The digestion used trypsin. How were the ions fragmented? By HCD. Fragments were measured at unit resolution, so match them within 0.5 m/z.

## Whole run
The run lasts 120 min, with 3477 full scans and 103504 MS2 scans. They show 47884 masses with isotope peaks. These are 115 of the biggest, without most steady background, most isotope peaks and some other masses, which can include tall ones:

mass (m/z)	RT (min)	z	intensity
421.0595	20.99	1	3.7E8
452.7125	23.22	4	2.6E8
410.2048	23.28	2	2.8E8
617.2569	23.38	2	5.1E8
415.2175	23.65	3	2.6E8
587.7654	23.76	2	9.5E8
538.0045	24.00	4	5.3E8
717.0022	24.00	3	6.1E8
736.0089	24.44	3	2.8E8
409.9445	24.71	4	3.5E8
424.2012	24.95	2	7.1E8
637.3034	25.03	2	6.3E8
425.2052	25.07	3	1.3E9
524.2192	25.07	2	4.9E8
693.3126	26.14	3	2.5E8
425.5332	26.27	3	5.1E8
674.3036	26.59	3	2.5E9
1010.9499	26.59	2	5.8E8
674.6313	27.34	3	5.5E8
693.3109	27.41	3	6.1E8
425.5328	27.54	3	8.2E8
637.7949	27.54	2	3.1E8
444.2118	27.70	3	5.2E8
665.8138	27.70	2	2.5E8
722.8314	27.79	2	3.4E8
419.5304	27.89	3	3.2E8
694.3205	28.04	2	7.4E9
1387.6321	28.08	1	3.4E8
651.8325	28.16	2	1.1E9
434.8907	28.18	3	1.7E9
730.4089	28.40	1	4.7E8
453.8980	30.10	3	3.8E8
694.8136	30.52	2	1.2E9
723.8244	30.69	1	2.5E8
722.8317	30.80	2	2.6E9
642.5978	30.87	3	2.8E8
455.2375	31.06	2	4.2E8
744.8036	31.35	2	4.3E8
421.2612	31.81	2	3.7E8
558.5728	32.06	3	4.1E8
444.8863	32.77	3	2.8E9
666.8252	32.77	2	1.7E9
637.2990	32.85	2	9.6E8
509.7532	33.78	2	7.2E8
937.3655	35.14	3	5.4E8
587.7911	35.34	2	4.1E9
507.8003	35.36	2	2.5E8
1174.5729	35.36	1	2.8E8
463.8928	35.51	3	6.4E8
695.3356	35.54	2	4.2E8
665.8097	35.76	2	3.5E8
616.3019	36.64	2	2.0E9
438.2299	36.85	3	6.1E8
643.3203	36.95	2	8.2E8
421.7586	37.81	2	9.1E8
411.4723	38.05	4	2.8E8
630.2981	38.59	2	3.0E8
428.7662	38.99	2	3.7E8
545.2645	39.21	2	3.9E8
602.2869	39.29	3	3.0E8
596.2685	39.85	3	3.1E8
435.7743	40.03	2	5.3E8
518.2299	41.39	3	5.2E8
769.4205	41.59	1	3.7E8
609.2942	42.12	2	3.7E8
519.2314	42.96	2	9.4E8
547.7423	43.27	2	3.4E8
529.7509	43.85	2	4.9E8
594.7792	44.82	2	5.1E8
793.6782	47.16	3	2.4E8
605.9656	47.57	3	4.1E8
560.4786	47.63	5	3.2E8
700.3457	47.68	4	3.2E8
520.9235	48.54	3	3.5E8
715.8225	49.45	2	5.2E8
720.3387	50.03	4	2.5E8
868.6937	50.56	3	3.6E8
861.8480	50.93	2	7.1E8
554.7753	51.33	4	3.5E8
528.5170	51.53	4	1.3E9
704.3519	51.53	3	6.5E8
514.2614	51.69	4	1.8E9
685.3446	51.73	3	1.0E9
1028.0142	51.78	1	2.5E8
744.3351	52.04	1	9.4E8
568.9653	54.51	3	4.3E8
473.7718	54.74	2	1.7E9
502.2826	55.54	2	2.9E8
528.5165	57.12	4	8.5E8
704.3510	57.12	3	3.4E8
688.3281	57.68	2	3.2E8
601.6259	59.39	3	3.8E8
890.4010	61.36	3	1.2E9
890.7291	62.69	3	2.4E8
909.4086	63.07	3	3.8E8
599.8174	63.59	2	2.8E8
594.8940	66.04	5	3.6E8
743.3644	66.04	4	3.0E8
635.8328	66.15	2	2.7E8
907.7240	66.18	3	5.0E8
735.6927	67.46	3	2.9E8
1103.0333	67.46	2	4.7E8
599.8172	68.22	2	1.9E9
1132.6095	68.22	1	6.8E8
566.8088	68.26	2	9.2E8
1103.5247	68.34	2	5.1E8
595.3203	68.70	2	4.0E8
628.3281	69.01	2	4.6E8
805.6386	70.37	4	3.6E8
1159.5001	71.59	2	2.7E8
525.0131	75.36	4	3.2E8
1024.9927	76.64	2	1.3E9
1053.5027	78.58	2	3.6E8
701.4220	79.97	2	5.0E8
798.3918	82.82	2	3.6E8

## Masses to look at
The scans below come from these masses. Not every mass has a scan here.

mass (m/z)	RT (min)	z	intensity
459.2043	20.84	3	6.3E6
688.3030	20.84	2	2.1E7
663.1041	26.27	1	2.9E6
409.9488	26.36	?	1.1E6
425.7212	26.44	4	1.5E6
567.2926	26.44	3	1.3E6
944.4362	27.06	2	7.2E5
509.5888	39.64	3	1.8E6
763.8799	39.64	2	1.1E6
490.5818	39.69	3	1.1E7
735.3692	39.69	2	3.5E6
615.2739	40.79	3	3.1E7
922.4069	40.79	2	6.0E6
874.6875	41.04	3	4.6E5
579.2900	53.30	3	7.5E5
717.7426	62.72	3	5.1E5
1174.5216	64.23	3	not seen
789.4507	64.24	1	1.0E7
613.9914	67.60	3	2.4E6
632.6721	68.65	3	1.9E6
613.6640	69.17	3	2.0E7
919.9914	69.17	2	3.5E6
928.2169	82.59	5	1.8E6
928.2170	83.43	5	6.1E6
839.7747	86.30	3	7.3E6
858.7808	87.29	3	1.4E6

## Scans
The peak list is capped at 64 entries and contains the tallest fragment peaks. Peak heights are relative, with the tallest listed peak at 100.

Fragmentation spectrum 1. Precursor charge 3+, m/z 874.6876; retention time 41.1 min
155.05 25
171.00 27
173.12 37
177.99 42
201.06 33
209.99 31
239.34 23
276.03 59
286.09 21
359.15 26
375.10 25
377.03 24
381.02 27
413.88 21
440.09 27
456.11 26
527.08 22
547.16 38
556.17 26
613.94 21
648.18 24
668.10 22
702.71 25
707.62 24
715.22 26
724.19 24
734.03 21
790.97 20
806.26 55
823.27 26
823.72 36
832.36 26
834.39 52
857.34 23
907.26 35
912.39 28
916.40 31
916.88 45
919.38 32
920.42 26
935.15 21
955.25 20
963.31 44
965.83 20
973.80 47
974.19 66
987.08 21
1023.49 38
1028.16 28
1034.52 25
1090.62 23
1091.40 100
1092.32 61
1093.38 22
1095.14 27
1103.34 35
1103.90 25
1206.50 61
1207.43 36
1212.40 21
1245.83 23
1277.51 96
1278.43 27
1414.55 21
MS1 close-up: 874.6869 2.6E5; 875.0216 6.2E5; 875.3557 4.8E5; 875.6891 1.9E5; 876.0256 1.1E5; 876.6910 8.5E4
Sequence: LSTDC[+57.0215]VDADGSSHADGAEWTRDPC[+57.0215], probability 0.99
Annotated peaks:
y9 1091.40
y11 1277.51
y18++ 974.19
y10 1206.50
y9 13C 1092.32
y2 276.03
y6 834.39
y7 963.31
y19++ 1023.49
y4 547.16
a2 173.12
y15++ 823.72
y10 13C 1207.43
y20++ 1103.34
b2 201.06
y17++ 916.40
y11 13C 1278.43
y5 648.18
y12++ 707.62
y12 1414.55

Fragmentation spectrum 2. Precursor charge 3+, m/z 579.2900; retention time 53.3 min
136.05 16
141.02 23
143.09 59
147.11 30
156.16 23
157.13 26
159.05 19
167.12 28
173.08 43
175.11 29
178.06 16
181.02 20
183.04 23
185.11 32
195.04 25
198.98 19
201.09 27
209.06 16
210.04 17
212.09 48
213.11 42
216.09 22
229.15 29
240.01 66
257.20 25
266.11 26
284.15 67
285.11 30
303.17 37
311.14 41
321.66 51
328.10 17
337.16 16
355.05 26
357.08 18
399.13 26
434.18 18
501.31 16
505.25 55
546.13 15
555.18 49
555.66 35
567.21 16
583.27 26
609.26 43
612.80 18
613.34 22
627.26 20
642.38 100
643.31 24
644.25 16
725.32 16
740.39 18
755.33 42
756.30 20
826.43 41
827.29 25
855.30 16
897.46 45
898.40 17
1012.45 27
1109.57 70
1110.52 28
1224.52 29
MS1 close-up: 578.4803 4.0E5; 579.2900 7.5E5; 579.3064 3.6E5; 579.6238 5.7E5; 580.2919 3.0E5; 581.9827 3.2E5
Sequence: [+57.0215]-QAAAIDPDAALHAVC[+57.0215]R, probability 0.70
Annotated peaks:
y5 642.38
y10 1109.57
y4 505.25
y5++ 321.66
y10++ 555.18
y8 897.46
b6-H2O 609.26
y6 755.33
b3-NH3 311.14
y7 826.43
a2 229.15
y11 1224.52
y1 175.11
y10 13C 1110.52
y9 1012.45
y1-H2O 157.13
b4 399.13
b2 257.20
y7 13C 827.29
y5 13C 643.31
b6 627.26
y6 13C 756.30
y3 434.18
y14++ 740.39
y11++ 612.80
b3 328.10
y8 13C 898.40

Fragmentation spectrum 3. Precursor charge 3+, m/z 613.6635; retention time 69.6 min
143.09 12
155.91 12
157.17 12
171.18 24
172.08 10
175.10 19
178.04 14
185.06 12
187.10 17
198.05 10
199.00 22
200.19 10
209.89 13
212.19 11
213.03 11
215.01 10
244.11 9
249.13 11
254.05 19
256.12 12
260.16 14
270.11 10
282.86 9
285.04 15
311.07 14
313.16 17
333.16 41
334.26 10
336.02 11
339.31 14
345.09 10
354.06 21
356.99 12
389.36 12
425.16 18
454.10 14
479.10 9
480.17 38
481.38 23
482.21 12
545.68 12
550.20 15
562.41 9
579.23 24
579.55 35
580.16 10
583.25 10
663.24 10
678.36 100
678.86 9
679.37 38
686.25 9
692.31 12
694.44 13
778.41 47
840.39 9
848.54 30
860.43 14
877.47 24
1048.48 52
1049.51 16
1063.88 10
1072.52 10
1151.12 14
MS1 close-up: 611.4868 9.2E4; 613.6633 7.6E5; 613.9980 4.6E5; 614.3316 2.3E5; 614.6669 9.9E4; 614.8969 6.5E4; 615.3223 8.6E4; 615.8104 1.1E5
Sequence: SEHPVIDVNGIVVFGTR, probability 0.99
Annotated peaks:
y6 678.36
b10 1048.48
b7 778.41
y3 333.16
y4 480.17
y5 579.55
y8 848.54
b8 877.47
b2-H2O 199.00
b3 354.06
y1 175.10
b10 13C 1049.51
b5 550.20
y1-H2O 157.17
b3-H2O 336.02
b6 663.24

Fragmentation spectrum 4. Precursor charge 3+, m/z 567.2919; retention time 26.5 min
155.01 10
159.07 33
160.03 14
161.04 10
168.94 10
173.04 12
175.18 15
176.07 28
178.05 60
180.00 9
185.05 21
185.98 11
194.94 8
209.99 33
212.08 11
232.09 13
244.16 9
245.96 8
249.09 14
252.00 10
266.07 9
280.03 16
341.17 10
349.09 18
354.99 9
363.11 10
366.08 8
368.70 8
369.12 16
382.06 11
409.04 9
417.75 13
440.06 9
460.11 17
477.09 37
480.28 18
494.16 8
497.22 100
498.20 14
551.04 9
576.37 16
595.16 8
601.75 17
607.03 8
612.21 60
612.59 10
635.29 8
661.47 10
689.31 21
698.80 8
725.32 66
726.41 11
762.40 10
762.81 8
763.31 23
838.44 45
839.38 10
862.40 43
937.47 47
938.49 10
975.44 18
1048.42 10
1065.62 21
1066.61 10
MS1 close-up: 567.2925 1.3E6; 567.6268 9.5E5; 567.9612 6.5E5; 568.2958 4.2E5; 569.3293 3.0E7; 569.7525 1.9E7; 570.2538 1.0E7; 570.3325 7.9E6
Sequence: TGQPNHQVLLDGAHGR, probability 0.99
Annotated peaks:
y5 497.22
y7 725.32
y6 612.21
y9 937.47
y8 838.44
b8 862.40
b2 159.07
b7 or b15++ 763.31
y10 1065.62
y3++ 185.05
b9 975.44
y11++ 601.75
y3 369.12
y1 175.18
y5++ 249.09
y2 232.09
y7 13C 726.41
b7++ 382.06
y9 13C 938.49
y10 13C 1066.61
y14-H2O++ 762.40
y8 13C 839.38
y7++ 363.11
y4 440.06
y6-NH3 595.16
b6 635.29
b4-H2O 366.08

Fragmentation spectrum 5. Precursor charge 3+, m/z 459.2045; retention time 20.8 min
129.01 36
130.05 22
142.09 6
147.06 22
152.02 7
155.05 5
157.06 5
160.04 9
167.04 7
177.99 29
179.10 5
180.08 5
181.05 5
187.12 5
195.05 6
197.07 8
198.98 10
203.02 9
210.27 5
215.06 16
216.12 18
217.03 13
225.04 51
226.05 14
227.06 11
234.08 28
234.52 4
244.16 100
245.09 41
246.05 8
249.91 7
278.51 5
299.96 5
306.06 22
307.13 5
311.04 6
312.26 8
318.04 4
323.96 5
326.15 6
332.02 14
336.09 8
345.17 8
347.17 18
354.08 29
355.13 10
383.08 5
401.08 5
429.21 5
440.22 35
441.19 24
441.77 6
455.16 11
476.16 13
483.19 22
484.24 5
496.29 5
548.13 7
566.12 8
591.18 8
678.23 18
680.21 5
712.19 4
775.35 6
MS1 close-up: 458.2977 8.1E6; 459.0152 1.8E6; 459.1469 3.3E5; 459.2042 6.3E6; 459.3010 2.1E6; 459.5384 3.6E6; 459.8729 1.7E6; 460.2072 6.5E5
Sequence: HSEETNSDELSK, probability 0.99
Annotated peaks:
b2 225.04
y1-H2O 129.01
b3++ 177.99
b3 354.08
y2 234.08
b4 483.19
y1 147.06
y2-H2O 216.12
y6 678.23
y3 347.17
y4 476.16
a4 455.16
b5-H2O 566.12
a2 197.07
b3-H2O 336.09
y5 591.18
a3 326.15
b4 13C 484.24
b6-H2O 680.21

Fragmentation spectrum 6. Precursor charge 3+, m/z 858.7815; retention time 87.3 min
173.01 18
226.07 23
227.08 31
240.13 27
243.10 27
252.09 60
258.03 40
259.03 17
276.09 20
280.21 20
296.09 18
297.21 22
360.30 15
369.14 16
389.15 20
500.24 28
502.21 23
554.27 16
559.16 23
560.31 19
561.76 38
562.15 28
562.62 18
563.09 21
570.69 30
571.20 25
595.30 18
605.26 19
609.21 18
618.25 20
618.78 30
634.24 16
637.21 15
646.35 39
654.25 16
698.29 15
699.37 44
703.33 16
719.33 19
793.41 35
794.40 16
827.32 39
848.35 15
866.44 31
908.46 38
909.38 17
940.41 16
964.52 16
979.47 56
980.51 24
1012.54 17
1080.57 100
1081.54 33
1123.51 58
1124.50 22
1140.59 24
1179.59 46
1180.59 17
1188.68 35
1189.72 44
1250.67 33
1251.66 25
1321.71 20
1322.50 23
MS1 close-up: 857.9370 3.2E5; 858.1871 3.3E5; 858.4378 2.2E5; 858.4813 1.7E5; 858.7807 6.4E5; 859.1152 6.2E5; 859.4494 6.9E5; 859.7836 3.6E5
Sequence: [+57.0215]-QKPELTEEQLAAVTADFSGLLEK, probability 0.25; alternatively QK[+57.0215]PELTEEQLAAVTADFSGLLEK, probability 0.20; alternatively QKPELTE[+57.0215]EQLAAVTADFSGLLEK, probability 0.10; alternatively QKPE[+57.0215]LTEEQLAAVTADFSGLLEK, probability 0.10
Annotated peaks for the first candidate:
y10 1080.57
b9-NH3 1123.51
y9 979.47
y11 1179.59
y6 646.35
y8 908.46
y7 793.41
y10 13C 1081.54
y12 1250.67
b7-NH3 866.44
b9++ 570.69
y12 13C 1251.66
y9 13C 980.51
b9 1140.59
y4 502.21
b2-NH3 297.21
b9-NH3 13C 1124.50
y5++ 280.21
y2 276.09
y13 1321.71
y3 389.15
b2-H2O 296.09
y8 13C 909.38
y11 13C 1180.59
b8 1012.54
y7 13C 794.40
b12++ 698.29

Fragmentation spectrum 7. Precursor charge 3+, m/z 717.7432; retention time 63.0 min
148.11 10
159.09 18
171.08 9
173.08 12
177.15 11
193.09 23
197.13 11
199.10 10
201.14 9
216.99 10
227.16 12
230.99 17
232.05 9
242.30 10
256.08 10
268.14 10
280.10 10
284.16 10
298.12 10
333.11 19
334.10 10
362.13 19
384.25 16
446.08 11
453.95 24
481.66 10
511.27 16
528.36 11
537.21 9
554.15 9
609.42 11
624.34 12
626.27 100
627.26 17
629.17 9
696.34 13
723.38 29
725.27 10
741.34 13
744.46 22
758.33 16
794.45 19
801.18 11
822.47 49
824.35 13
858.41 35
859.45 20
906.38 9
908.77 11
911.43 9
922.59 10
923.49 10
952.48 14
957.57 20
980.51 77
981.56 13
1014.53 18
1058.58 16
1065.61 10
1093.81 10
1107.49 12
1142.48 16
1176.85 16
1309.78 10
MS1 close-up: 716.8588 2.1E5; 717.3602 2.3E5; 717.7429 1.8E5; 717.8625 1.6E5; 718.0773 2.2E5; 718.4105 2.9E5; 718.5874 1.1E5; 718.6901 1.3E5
Sequence: RLIQDPVTGLTVNGQIIGEK, probability 0.99
Annotated peaks:
b5 626.27
b9 980.51
b7 822.47
y8 858.41
b6 723.38
y7 744.46
y8 13C 859.45
y9 957.57
b6++ 362.13
a7 794.45
y3 333.11
b5 13C 627.26
y10 1058.58
b4 511.27
a9 952.48
b9 13C 981.56
y4 446.08
y5++ 280.10
b4++ 256.08

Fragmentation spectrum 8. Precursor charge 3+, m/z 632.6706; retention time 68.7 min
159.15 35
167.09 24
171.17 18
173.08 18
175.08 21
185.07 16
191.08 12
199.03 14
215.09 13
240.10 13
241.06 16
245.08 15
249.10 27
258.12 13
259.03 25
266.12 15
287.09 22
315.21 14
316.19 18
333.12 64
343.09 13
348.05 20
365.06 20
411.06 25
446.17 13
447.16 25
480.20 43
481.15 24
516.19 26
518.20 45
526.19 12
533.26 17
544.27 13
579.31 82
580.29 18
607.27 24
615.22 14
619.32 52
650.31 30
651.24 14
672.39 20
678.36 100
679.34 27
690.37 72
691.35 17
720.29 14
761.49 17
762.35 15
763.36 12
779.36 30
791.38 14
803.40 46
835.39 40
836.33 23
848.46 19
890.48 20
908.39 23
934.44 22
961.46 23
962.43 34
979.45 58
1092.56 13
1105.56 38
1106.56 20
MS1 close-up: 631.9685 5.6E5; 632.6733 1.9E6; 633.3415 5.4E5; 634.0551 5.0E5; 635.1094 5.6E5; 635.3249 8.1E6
Against scan 3, this peptide measures about 57.02 Da heavier. Shared peaks include scan 3's y1, y3, y4, y5, y6 and y8. Moved by the same mass: that scan's b3 to 411.06, b5 to 607.27, b6 to 720.29, b7 to 835.39, b8 to 934.44.
Sequence: SEH[+57.0215]PVIDVNGIVVFGTR, probability 0.50; alternatively [+57.0215]-SEHPVIDVNGIVVFGTR, probability 0.15; alternatively QHVVSVEEALLATGQWK with an M+1 precursor, probability 0.15; alternatively SE[+57.0215]HPVIDVNGIVVFGTR, probability 0.05
Annotated peaks for the first candidate:
y6 678.36
y5 579.31
y3 333.12
y4 480.20
b7 835.39
b10 1105.56
y9 962.43
b12-H2O++ 650.31
y6 13C 679.34
b3 411.06
y3++ 167.09
b5 607.27
b7 13C 836.33
b8 934.44
y1 175.08
b10 13C 1106.56
y8 848.46
y5 13C 580.29
y7 791.38
b2-H2O 199.03
b6 720.29
y2-H2O 258.12
b10-H2O++ 544.27

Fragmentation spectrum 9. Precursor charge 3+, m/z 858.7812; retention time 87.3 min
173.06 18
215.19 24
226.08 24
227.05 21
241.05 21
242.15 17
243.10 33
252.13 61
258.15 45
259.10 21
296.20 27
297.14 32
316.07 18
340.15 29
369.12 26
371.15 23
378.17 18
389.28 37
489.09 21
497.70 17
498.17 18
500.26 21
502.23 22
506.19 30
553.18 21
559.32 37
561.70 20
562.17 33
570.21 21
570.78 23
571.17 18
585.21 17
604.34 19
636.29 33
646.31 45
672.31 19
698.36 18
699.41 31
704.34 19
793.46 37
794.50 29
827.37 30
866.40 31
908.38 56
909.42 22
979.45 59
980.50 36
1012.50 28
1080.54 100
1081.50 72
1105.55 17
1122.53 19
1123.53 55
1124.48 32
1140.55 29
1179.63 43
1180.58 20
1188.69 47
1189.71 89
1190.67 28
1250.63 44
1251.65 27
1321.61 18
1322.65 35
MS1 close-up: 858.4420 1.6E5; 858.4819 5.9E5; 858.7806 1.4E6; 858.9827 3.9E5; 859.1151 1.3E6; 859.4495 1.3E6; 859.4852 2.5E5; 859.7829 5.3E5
Sequence: QK[+57.0215]PELTEEQLAAVTADFSGLLEK, probability 0.40; alternatively [+57.0215]-QKPELTEEQLAAVTADFSGLLEK, probability 0.15
Annotated peaks for the first candidate:
y10 1080.54
y10 13C 1081.50
y9 979.45
y8 908.38
b9-NH3 1123.53
y6 646.31
y2-H2O 258.15
y12 1250.63
y11 1179.63
y7 793.46
y3 389.28
y5 559.32
y9 13C 980.50
b5-NH3 636.29
b2-NH3 297.14
b9-NH3 13C 1124.48
b7-NH3 866.40
b9 1140.55
b8 1012.50
b2-H2O 296.20
y12 13C 1251.65
b9++ 570.78
y3-H2O 371.15
y4 502.23
y8 13C 909.42
y11 13C 1180.58
b6++ 378.17
b12++ 698.36
y13 1321.61

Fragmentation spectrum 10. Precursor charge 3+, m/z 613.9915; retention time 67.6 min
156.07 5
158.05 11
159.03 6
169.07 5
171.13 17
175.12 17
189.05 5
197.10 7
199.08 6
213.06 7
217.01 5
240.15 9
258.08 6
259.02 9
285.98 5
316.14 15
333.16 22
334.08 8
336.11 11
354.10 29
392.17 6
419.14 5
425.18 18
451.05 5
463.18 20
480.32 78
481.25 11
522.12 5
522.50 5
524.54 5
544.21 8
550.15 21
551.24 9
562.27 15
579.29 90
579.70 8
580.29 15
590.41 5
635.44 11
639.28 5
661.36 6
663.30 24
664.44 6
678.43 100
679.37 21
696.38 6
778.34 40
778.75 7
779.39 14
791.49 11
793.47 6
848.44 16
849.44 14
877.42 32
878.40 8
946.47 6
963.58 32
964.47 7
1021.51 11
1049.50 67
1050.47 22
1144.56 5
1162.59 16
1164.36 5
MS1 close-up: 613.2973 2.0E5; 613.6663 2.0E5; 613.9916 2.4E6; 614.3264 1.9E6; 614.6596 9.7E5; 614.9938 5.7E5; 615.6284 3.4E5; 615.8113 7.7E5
Against scan 3, this peptide measures about 0.98 Da heavier. Shared peaks include that scan's b6, b7, y1, y3, y4, y5, y6 and y8.
Sequence: SEHPVIDVN[+0.9840]GIVVFGTR, probability 0.90
Annotated peaks:
y6 678.43
y5 579.29
y4 480.32
b10 1049.50
b7 778.34
y9 963.58
b8 or y16++ 877.42
b3 354.10
b6 663.30
y3 333.16
b10 13C 1050.47
b5 550.15
y6 13C 679.37
y4-NH3 463.18
y8++ 425.18
y1 175.12
b11 1162.59
y8 848.44
y3-NH3 316.14
y5-NH3 562.27
y1-NH3 158.05
y4 13C 481.25
y7 791.49
b3-H2O 336.11
b5 13C 551.24
y9 13C 964.47
b6 13C 664.44
y9-NH3 946.47
b2-H2O 199.08
y6-NH3 661.36
y2-H2O 258.08
b4 451.05
b2 217.01
b11-H2O 1144.56
a2 189.05

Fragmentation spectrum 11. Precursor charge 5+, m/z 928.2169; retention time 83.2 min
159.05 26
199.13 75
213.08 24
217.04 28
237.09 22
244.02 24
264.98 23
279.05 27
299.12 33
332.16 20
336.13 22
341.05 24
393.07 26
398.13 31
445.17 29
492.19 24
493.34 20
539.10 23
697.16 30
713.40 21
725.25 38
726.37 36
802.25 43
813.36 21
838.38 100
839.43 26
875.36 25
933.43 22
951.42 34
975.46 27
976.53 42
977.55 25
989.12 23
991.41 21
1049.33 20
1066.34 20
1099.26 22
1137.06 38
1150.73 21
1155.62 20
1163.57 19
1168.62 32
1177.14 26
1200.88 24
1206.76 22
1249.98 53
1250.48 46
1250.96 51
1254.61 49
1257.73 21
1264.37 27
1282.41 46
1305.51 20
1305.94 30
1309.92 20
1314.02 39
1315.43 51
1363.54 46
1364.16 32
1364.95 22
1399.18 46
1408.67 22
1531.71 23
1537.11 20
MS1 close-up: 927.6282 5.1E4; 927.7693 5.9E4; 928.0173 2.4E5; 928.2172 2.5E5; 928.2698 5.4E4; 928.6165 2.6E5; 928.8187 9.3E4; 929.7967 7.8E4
Sequence: GNDDHWIIDTDYETYAVQYSCRLLNLDGTCADSYSFVFAR, probability 0.90
Annotated peaks:
b7 838.38
y23++ 1315.43
b11 1282.41
b33+++ 1250.48
y8 976.53
b6 725.25
y6 726.37
b8 951.42
y7++ 445.17
imm. W 159.05
y3 393.07
b7 13C 839.43
y8 13C 977.55
y4 492.19
b5 539.10
b8-H2O 933.43
b19++ 1150.73
b9-NH3 1049.33
b9 or b27-H2O+++ 1066.34

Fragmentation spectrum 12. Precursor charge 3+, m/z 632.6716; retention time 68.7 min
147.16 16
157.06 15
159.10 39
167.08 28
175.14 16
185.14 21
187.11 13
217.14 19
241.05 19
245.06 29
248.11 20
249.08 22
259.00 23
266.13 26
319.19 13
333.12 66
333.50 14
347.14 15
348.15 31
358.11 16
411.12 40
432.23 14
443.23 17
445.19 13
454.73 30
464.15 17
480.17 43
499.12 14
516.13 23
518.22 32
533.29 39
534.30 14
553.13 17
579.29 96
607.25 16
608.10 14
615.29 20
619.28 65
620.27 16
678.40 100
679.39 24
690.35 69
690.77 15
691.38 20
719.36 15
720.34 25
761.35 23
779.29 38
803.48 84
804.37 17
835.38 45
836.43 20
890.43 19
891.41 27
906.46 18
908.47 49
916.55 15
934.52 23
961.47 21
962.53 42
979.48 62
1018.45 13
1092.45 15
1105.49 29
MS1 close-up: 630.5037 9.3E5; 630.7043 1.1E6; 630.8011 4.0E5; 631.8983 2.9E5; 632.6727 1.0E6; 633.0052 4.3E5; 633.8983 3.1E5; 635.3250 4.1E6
Sequence: QHVVSVEEALLATGQWK with an M+1 precursor, probability 0.90
Annotated peaks:
y7 803.48
y6 690.35
y2 333.12
y5 619.28
b9 979.48
b8 908.47
b5-H2O 533.29
imm. W 159.10
b7 779.29
y4 518.22
b3-NH3 348.15
b8++ 454.73
y2++ 167.08
b2 266.13
b7-H2O 761.35
b2-NH3 249.08
b9-H2O 961.47
b2-H2O 248.11
b8-H2O 890.43
y7 13C 804.37
b4 464.15
y3-H2O 443.23
y5 13C 620.27
y1 147.16
b3-H2O 347.14
y8 916.55

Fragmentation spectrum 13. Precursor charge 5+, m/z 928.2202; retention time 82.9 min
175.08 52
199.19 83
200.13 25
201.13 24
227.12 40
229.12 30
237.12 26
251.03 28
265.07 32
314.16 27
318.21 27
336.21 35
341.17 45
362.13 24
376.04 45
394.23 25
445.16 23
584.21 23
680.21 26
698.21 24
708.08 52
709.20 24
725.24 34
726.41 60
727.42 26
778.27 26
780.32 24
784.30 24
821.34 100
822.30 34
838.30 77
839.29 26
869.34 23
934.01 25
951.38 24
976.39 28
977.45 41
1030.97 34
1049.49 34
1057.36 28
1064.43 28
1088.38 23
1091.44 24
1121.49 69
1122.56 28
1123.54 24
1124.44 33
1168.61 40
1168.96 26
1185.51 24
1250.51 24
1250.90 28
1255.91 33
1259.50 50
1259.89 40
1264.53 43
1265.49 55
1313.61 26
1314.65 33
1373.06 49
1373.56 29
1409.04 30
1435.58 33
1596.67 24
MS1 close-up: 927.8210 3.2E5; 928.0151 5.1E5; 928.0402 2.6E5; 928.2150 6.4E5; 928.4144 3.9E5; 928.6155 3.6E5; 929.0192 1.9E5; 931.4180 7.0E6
The same precursor as scan 11 and at about the same time. Recurring here: scan 11's b6, b7, b8, y6, y7++ and y8.
Sequence: GNDDHWIIDTDYETYAVQYSCRLLNLDGTCADSYSFVFAR, probability 0.90
Annotated peaks:
b7 838.30
y6 726.41
y11 1265.49
y1 175.08
b11-H2O 1264.53
b6 725.24
y2-NH3 229.12
y8 976.39
y6 13C 727.42
b7 13C 839.29
y25+++ 934.01
y21+++ 780.32
y28++ 1596.67
y9 1091.44
b8 951.38
b10++ 584.21
y7++ 445.16

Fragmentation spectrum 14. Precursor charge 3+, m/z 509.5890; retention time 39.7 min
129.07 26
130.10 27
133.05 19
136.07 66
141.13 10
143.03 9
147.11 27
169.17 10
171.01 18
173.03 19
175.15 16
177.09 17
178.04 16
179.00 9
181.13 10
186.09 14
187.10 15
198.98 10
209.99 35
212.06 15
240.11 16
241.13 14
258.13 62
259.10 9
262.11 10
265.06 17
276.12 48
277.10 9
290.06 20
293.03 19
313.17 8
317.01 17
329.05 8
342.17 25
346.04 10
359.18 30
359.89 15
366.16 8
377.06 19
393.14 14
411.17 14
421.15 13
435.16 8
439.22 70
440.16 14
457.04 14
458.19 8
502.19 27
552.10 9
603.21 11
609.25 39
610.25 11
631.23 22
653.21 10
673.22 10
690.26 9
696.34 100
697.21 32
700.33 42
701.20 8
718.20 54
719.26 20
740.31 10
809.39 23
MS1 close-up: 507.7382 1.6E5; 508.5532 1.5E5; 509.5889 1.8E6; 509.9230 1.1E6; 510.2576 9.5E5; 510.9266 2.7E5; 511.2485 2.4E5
Sequence: [+57.0215]-KGVC[+57.0215]ESISGIYEK, probability 0.70
Annotated peaks:
y6 696.34
y3 439.22
imm. Y 136.07
y2-H2O 258.13
b6 718.20
y2 276.12
y5 609.25
y6 13C 697.21
b4 502.19
y1 147.11
y1-H2O 129.07
b3 342.17
y7 809.39
b5 631.23
b6 13C 719.26
b6++ 359.89
b1 186.09
y3 13C 440.16
y3-H2O 421.15
a5 603.21
y5 13C 610.25

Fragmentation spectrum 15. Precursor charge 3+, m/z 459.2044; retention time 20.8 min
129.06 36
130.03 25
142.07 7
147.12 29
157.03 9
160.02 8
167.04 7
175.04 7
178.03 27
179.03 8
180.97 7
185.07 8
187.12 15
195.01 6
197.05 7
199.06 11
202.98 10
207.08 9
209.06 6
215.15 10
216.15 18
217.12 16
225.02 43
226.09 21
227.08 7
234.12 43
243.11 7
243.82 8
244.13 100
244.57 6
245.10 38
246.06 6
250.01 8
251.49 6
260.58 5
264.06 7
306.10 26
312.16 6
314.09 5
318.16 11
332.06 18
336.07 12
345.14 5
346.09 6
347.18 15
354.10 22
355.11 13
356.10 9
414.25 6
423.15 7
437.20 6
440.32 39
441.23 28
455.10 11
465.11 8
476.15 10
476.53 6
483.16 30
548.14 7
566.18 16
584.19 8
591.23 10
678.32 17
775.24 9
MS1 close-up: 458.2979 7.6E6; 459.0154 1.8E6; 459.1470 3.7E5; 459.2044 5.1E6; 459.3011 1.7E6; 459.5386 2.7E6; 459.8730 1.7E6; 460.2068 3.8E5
Same precursor as scan 5 and at about the same time. Recurring here: that scan's b3, b4, y1, y2, y3, y4, y5 and y6.
Sequence: HSEETNSDELSK, probability 0.99
Annotated peaks:
b2 225.02
y2 234.12
y1-H2O 129.06
b4 483.16
y1 147.12
b3 354.10
y2-H2O 216.15
y6 678.32
b5-H2O 566.18
y3 347.18
b3-H2O 336.07
y5 591.23
y4 476.15
b2-H2O 207.08
b4-H2O 465.11
b5 584.19
a2 197.05

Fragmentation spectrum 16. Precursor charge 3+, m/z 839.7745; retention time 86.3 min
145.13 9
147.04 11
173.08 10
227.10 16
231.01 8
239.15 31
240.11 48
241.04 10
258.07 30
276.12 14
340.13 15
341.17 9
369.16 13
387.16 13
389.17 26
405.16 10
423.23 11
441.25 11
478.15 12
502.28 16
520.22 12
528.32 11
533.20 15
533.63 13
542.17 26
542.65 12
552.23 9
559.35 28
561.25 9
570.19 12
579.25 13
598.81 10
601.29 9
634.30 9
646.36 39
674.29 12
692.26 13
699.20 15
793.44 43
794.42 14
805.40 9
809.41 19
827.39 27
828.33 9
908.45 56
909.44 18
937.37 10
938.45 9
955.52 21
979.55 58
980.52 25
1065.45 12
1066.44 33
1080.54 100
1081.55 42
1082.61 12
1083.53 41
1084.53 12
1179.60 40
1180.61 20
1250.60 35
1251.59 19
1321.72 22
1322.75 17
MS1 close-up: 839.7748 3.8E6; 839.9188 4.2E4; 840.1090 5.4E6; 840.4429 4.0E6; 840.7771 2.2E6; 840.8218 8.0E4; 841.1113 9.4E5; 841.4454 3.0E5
Sequence: QKPELTEEQLAAVTADFSGLLEK, probability 0.99
Annotated peaks:
y10 1080.54
y9 979.55
y8 908.45
b2-NH3 240.11
y7 793.44
y10 13C 1081.55
b9 1083.53
y11 1179.60
y6 646.36
y12 1250.60
b2-H2O 239.15
y5 559.35
y3 389.17
y9 13C 980.52
y13 1321.72
b8 955.52
y11 13C 1180.61
y12 13C 1251.59
b7-NH3 809.41
y8 13C 909.44
y13 13C 1322.75
y4 502.28
y2 276.12
y7 13C 794.42
b9-H2O or b20++ 1065.45
b8++ 478.15
b9 13C 1084.53
y1 147.04
b8-H2O 937.37
b10++ 598.81
b11++ 634.30
b15++ 805.40

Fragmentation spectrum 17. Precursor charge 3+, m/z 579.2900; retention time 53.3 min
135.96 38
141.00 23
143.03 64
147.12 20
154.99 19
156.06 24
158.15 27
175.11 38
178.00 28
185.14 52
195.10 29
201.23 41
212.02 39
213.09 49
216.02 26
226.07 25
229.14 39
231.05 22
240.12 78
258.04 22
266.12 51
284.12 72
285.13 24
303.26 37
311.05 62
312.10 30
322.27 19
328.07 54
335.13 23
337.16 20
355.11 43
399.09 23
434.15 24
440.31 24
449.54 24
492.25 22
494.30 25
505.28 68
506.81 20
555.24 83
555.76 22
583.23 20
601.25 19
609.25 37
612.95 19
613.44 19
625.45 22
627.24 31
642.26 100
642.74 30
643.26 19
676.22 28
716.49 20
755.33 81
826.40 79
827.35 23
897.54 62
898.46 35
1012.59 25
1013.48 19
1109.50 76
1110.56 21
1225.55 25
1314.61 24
Sequence: [+57.0215]-QAAAIDPDAALHAVC[+57.0215]R, probability 0.70
Annotated peaks:
y5 642.26
y10++ 555.24
y6 755.33
y7 826.40
y10 1109.50
y4 505.28
b3-NH3 311.05
y8 897.54
b3 328.07
a2 229.14
y1 175.11
b6-H2O 609.25
y8 13C 898.46
b6 627.24
b13-H2O++ 642.74
y9 1012.59
b5-H2O or y14+++ 494.30
y8++ 449.54
y3 434.15
y2 335.13
b4 399.09
y7 13C 827.35
y10 13C 1110.56
y9++ 506.81
y9 13C 1013.48
y11++ 612.95

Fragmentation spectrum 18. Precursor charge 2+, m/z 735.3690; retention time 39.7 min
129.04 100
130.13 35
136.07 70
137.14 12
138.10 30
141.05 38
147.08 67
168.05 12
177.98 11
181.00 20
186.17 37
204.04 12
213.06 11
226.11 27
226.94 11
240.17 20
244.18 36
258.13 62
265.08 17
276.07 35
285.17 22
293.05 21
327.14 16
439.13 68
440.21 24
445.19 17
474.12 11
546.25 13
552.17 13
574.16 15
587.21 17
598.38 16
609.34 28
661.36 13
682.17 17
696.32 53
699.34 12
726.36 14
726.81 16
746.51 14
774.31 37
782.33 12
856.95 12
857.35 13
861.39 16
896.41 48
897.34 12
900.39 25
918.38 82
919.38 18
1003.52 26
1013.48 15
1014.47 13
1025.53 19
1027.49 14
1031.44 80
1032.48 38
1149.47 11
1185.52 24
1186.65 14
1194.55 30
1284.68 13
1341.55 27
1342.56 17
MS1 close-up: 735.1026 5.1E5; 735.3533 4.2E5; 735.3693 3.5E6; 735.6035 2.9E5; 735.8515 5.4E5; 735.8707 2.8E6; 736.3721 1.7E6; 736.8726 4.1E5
Sequence: KGVC[+57.0215]ESISGIYEK, probability 0.99
Annotated peaks:
y1-H2O 129.04
b9 918.38
b10 1031.44
imm. Y 136.07
y3 439.13
y1 147.08
y2-H2O 258.13
y6 696.32
y8 896.41
b10 13C 1032.48
b7 774.31
b2 186.17
y2 276.07
b11 1194.55
y5 609.34
y12 1341.55
b9-H2O 900.39
y10 1185.52
y3 13C 440.21
b3 285.17
y9 1025.53
b9 13C 919.38
y12 13C 1342.56
b4 445.19
b8 861.39
b5 574.16
b10-H2O 1013.48
prec-H2O++ 726.36
y10 13C 1186.65
b6 661.36
y4 552.17
y11 1284.68
a5 546.25
b2-H2O 168.05
y8 13C 897.34

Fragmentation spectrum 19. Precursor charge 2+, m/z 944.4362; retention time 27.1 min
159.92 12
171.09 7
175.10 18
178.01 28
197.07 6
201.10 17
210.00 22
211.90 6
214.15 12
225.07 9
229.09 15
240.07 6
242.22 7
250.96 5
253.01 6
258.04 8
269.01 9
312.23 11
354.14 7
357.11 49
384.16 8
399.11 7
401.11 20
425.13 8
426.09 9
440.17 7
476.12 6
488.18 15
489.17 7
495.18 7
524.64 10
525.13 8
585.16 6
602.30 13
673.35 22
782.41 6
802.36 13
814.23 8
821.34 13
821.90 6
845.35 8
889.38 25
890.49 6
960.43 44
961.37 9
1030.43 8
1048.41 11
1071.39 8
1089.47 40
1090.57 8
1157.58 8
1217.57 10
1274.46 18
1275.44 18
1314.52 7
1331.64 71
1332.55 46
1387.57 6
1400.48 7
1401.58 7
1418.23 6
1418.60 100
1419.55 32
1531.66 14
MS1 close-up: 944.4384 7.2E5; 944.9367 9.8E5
Sequence: VEQLSGGQEASEANSPER, probability 0.99
Annotated peaks:
y14 1418.60
y13 1331.64
b3 357.11
y13 13C 1332.55
y9 960.43
y10 1089.47
y14 13C 1419.55
y8 889.38
y6 673.35
y3 401.11
y1 175.10
y12 1274.46
y12 13C 1275.44
a2 201.10
y4 488.18
b2 229.09
y15 1531.66
y5 602.30
y16-H2O++ 821.34
y7 802.36
y11 1217.57
y9 13C 961.37
y10-H2O 1071.39
y3-NH3 384.16
y10 13C 1090.57
y13-NH3 1314.52
y5-NH3 585.16
y8 13C 890.49
b8-NH3 782.41

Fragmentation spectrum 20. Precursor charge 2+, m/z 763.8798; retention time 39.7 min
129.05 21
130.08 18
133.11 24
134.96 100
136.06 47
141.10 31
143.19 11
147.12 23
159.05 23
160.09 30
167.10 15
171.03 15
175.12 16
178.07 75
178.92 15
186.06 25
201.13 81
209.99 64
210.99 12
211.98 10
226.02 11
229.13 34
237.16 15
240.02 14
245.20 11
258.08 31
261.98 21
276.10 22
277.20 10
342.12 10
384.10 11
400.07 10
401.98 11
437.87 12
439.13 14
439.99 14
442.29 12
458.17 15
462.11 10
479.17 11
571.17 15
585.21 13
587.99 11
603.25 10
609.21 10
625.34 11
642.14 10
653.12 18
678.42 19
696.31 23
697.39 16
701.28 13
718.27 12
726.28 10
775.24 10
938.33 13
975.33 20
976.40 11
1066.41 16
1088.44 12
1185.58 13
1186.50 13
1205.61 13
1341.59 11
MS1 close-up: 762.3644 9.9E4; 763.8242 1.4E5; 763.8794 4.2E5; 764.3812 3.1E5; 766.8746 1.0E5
Sequence: [+57.0215]-KGVC[+57.0215]ESISGIYEK, probability 0.45; alternatively K[+57.0215]GVC[+57.0215]ESISGIYEK, probability 0.25
Annotated peaks for the first candidate:
imm. Y 136.06
y2-H2O 258.08
b1 186.06
y6 696.31
y1 147.12
y2 276.10
y1-H2O 129.05
b9 975.33
y3 439.13
y10 1185.58
b6-NH3 701.28
b10 1088.44
b6 718.27
y12 1341.59
b9 13C 976.40
b2-NH3 226.02
a5 603.25
y5 609.21
b3 342.12

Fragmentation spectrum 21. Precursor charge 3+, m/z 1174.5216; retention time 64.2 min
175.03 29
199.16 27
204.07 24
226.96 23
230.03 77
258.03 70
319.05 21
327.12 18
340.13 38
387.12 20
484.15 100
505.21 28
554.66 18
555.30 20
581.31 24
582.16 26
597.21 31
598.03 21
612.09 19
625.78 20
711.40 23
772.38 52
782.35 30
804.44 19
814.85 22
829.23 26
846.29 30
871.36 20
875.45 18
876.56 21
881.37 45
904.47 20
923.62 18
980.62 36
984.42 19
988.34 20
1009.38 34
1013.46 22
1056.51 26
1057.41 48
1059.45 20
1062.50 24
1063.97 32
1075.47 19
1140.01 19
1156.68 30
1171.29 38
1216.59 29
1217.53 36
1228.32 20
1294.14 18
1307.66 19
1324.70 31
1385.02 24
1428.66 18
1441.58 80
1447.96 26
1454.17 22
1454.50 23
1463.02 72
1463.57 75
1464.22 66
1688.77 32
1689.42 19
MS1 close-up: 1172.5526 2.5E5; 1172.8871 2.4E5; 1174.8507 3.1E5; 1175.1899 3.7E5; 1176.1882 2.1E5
Sequence: PC[+57.0215]PELPPNC[+57.0215]IEAVVAADSC[+57.0215]PQC[+57.0215]GQVGC[+57.0215]VHSGR, probability 0.90
Annotated peaks:
b4 484.15
y13 1441.58
a2 230.03
y27++ 1463.57
b2 258.03
y7 772.38
y15 1688.77
b5 597.21
y22+++ 782.35
y11 1216.59
y1 175.03
y10 1056.51
y28+++ 1013.46
y27-H2O++ 1454.17
y3 319.05
y8 871.36
y17+++ 625.78
y5 555.30
b11 1307.66
a3 327.12

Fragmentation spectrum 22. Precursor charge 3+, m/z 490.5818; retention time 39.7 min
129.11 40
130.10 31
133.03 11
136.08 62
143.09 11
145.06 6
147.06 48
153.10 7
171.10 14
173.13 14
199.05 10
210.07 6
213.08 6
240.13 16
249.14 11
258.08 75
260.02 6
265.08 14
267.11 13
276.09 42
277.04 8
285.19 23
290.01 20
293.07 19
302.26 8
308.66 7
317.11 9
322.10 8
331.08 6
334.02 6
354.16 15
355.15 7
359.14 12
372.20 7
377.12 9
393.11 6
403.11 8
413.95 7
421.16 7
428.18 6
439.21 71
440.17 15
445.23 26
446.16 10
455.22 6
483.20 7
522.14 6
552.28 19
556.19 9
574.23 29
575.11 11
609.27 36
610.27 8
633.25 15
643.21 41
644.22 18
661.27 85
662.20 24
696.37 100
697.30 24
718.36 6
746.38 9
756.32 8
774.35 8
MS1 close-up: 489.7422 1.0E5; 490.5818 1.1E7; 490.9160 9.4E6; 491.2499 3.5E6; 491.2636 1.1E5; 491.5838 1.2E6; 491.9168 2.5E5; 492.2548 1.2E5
The same neutral mass as scan 18, at another charge and at about the same time. Shared peaks include scan 18's b6, b7, y1, y2, y3, y4, y5 and y6.
Sequence: KGVC[+57.0215]ESISGIYEK, probability 0.99
Annotated peaks:
y6 696.37
b6 661.27
y2-H2O 258.08
y3 439.21
imm. Y 136.08
y1 147.06
y2 276.09
y11++ 643.21
y1-H2O 129.11
y5 609.27
b5 574.23
b4 445.23
b6 13C 662.20
y6 13C 697.30
b3 285.19
y4 552.28
y3 13C 440.17
b3-H2O 267.11
b3++ 143.09
b5 13C 575.11
b4 13C 446.16
b5-H2O 556.19
b7 774.35
b7-H2O 756.32
y5 13C 610.27
b6-H2O++ 322.10
y3-H2O 421.16
b4-NH3 428.18
b6++ 331.08

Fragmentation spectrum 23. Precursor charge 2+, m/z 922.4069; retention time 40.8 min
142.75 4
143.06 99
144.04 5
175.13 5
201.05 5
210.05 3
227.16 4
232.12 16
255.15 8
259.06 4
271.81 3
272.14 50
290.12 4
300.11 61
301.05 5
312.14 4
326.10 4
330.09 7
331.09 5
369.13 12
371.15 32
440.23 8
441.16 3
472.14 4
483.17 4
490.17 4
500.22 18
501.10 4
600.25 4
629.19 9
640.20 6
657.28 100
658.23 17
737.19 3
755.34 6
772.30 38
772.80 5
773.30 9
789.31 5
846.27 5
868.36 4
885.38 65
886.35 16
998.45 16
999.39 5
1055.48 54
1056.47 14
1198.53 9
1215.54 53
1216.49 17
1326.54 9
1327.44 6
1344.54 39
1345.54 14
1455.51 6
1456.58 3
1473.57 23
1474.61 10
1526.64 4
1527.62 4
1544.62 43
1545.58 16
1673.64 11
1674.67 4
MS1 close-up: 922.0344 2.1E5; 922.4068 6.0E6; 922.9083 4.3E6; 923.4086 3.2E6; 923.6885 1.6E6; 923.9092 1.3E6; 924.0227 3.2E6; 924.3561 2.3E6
Sequence: GLEAEEC[+57.0215]GILDGC[+57.0215]AHGR, probability 0.99
Annotated peaks:
y6 657.28
a2 143.06
y8 885.38
b3 300.11
y10 1055.48
y11 1215.54
a3 272.14
y14 1544.62
y12 1344.54
y7 772.30
b4 371.15
y13 1473.57
b5 500.22
y6 13C 658.23
y11 13C 1216.49
y2 232.12
y9 998.45
y8 13C 886.35
y14 13C 1545.58
y10 13C 1056.47
y12 13C 1345.54
y3 369.13
y15 1673.64
y13 13C 1474.61
y11-NH3 1198.53
b6 629.19
y12-H2O 1326.54
y4 440.23
y6-NH3 640.20
y13-H2O 1455.51
y7-NH3 755.34
b8 846.27
y9 13C 999.39
y1 175.13
b7 789.31
y14++ 772.80
b5 13C 501.10
y15 13C 1674.67
y8-NH3 868.36
y5 600.25
y14-NH3 1527.62
y14-H2O 1526.64
b5-NH3 483.17
a5 472.14
y4 13C 441.16
y13++ 737.19

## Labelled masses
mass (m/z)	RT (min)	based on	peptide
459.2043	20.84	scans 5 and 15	HSEETNSDELSK
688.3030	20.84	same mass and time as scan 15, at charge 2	HSEETNSDELSK
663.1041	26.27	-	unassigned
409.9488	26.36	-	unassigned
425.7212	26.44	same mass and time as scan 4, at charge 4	TGQPNHQVLLDGAHGR
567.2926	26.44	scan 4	TGQPNHQVLLDGAHGR
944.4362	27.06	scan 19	VEQLSGGQEASEANSPER
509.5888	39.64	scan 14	[+57.0215]-KGVC[+57.0215]ESISGIYEK (uncertain)
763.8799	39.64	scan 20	[+57.0215]-KGVC[+57.0215]ESISGIYEK (only a guess)
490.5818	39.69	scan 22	KGVC[+57.0215]ESISGIYEK
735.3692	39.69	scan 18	KGVC[+57.0215]ESISGIYEK
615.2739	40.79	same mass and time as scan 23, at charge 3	GLEAEEC[+57.0215]GILDGC[+57.0215]AHGR
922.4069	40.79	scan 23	GLEAEEC[+57.0215]GILDGC[+57.0215]AHGR
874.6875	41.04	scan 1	LSTDC[+57.0215]VDADGSSHADGAEWTRDPC[+57.0215]
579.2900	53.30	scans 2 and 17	[+57.0215]-QAAAIDPDAALHAVC[+57.0215]R (uncertain)
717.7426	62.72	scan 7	RLIQDPVTGLTVNGQIIGEK
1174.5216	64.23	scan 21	PC[+57.0215]PELPPNC[+57.0215]IEAVVAADSC[+57.0215]PQC[+57.0215]GQVGC[+57.0215]VHSGR
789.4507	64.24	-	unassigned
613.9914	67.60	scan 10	SEHPVIDVN[+0.9840]GIVVFGTR
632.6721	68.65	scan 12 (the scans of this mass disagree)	QHVVSVEEALLATGQWK with an M+1 precursor
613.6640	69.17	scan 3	SEHPVIDVNGIVVFGTR
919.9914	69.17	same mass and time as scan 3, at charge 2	SEHPVIDVNGIVVFGTR
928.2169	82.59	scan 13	GNDDHWIIDTDYETYAVQYSCRLLNLDGTCADSYSFVFAR
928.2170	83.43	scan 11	GNDDHWIIDTDYETYAVQYSCRLLNLDGTCADSYSFVFAR
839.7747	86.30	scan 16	QKPELTEEQLAAVTADFSGLLEK
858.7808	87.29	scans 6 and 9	QK[+57.0215]PELTEEQLAAVTADFSGLLEK (only a guess)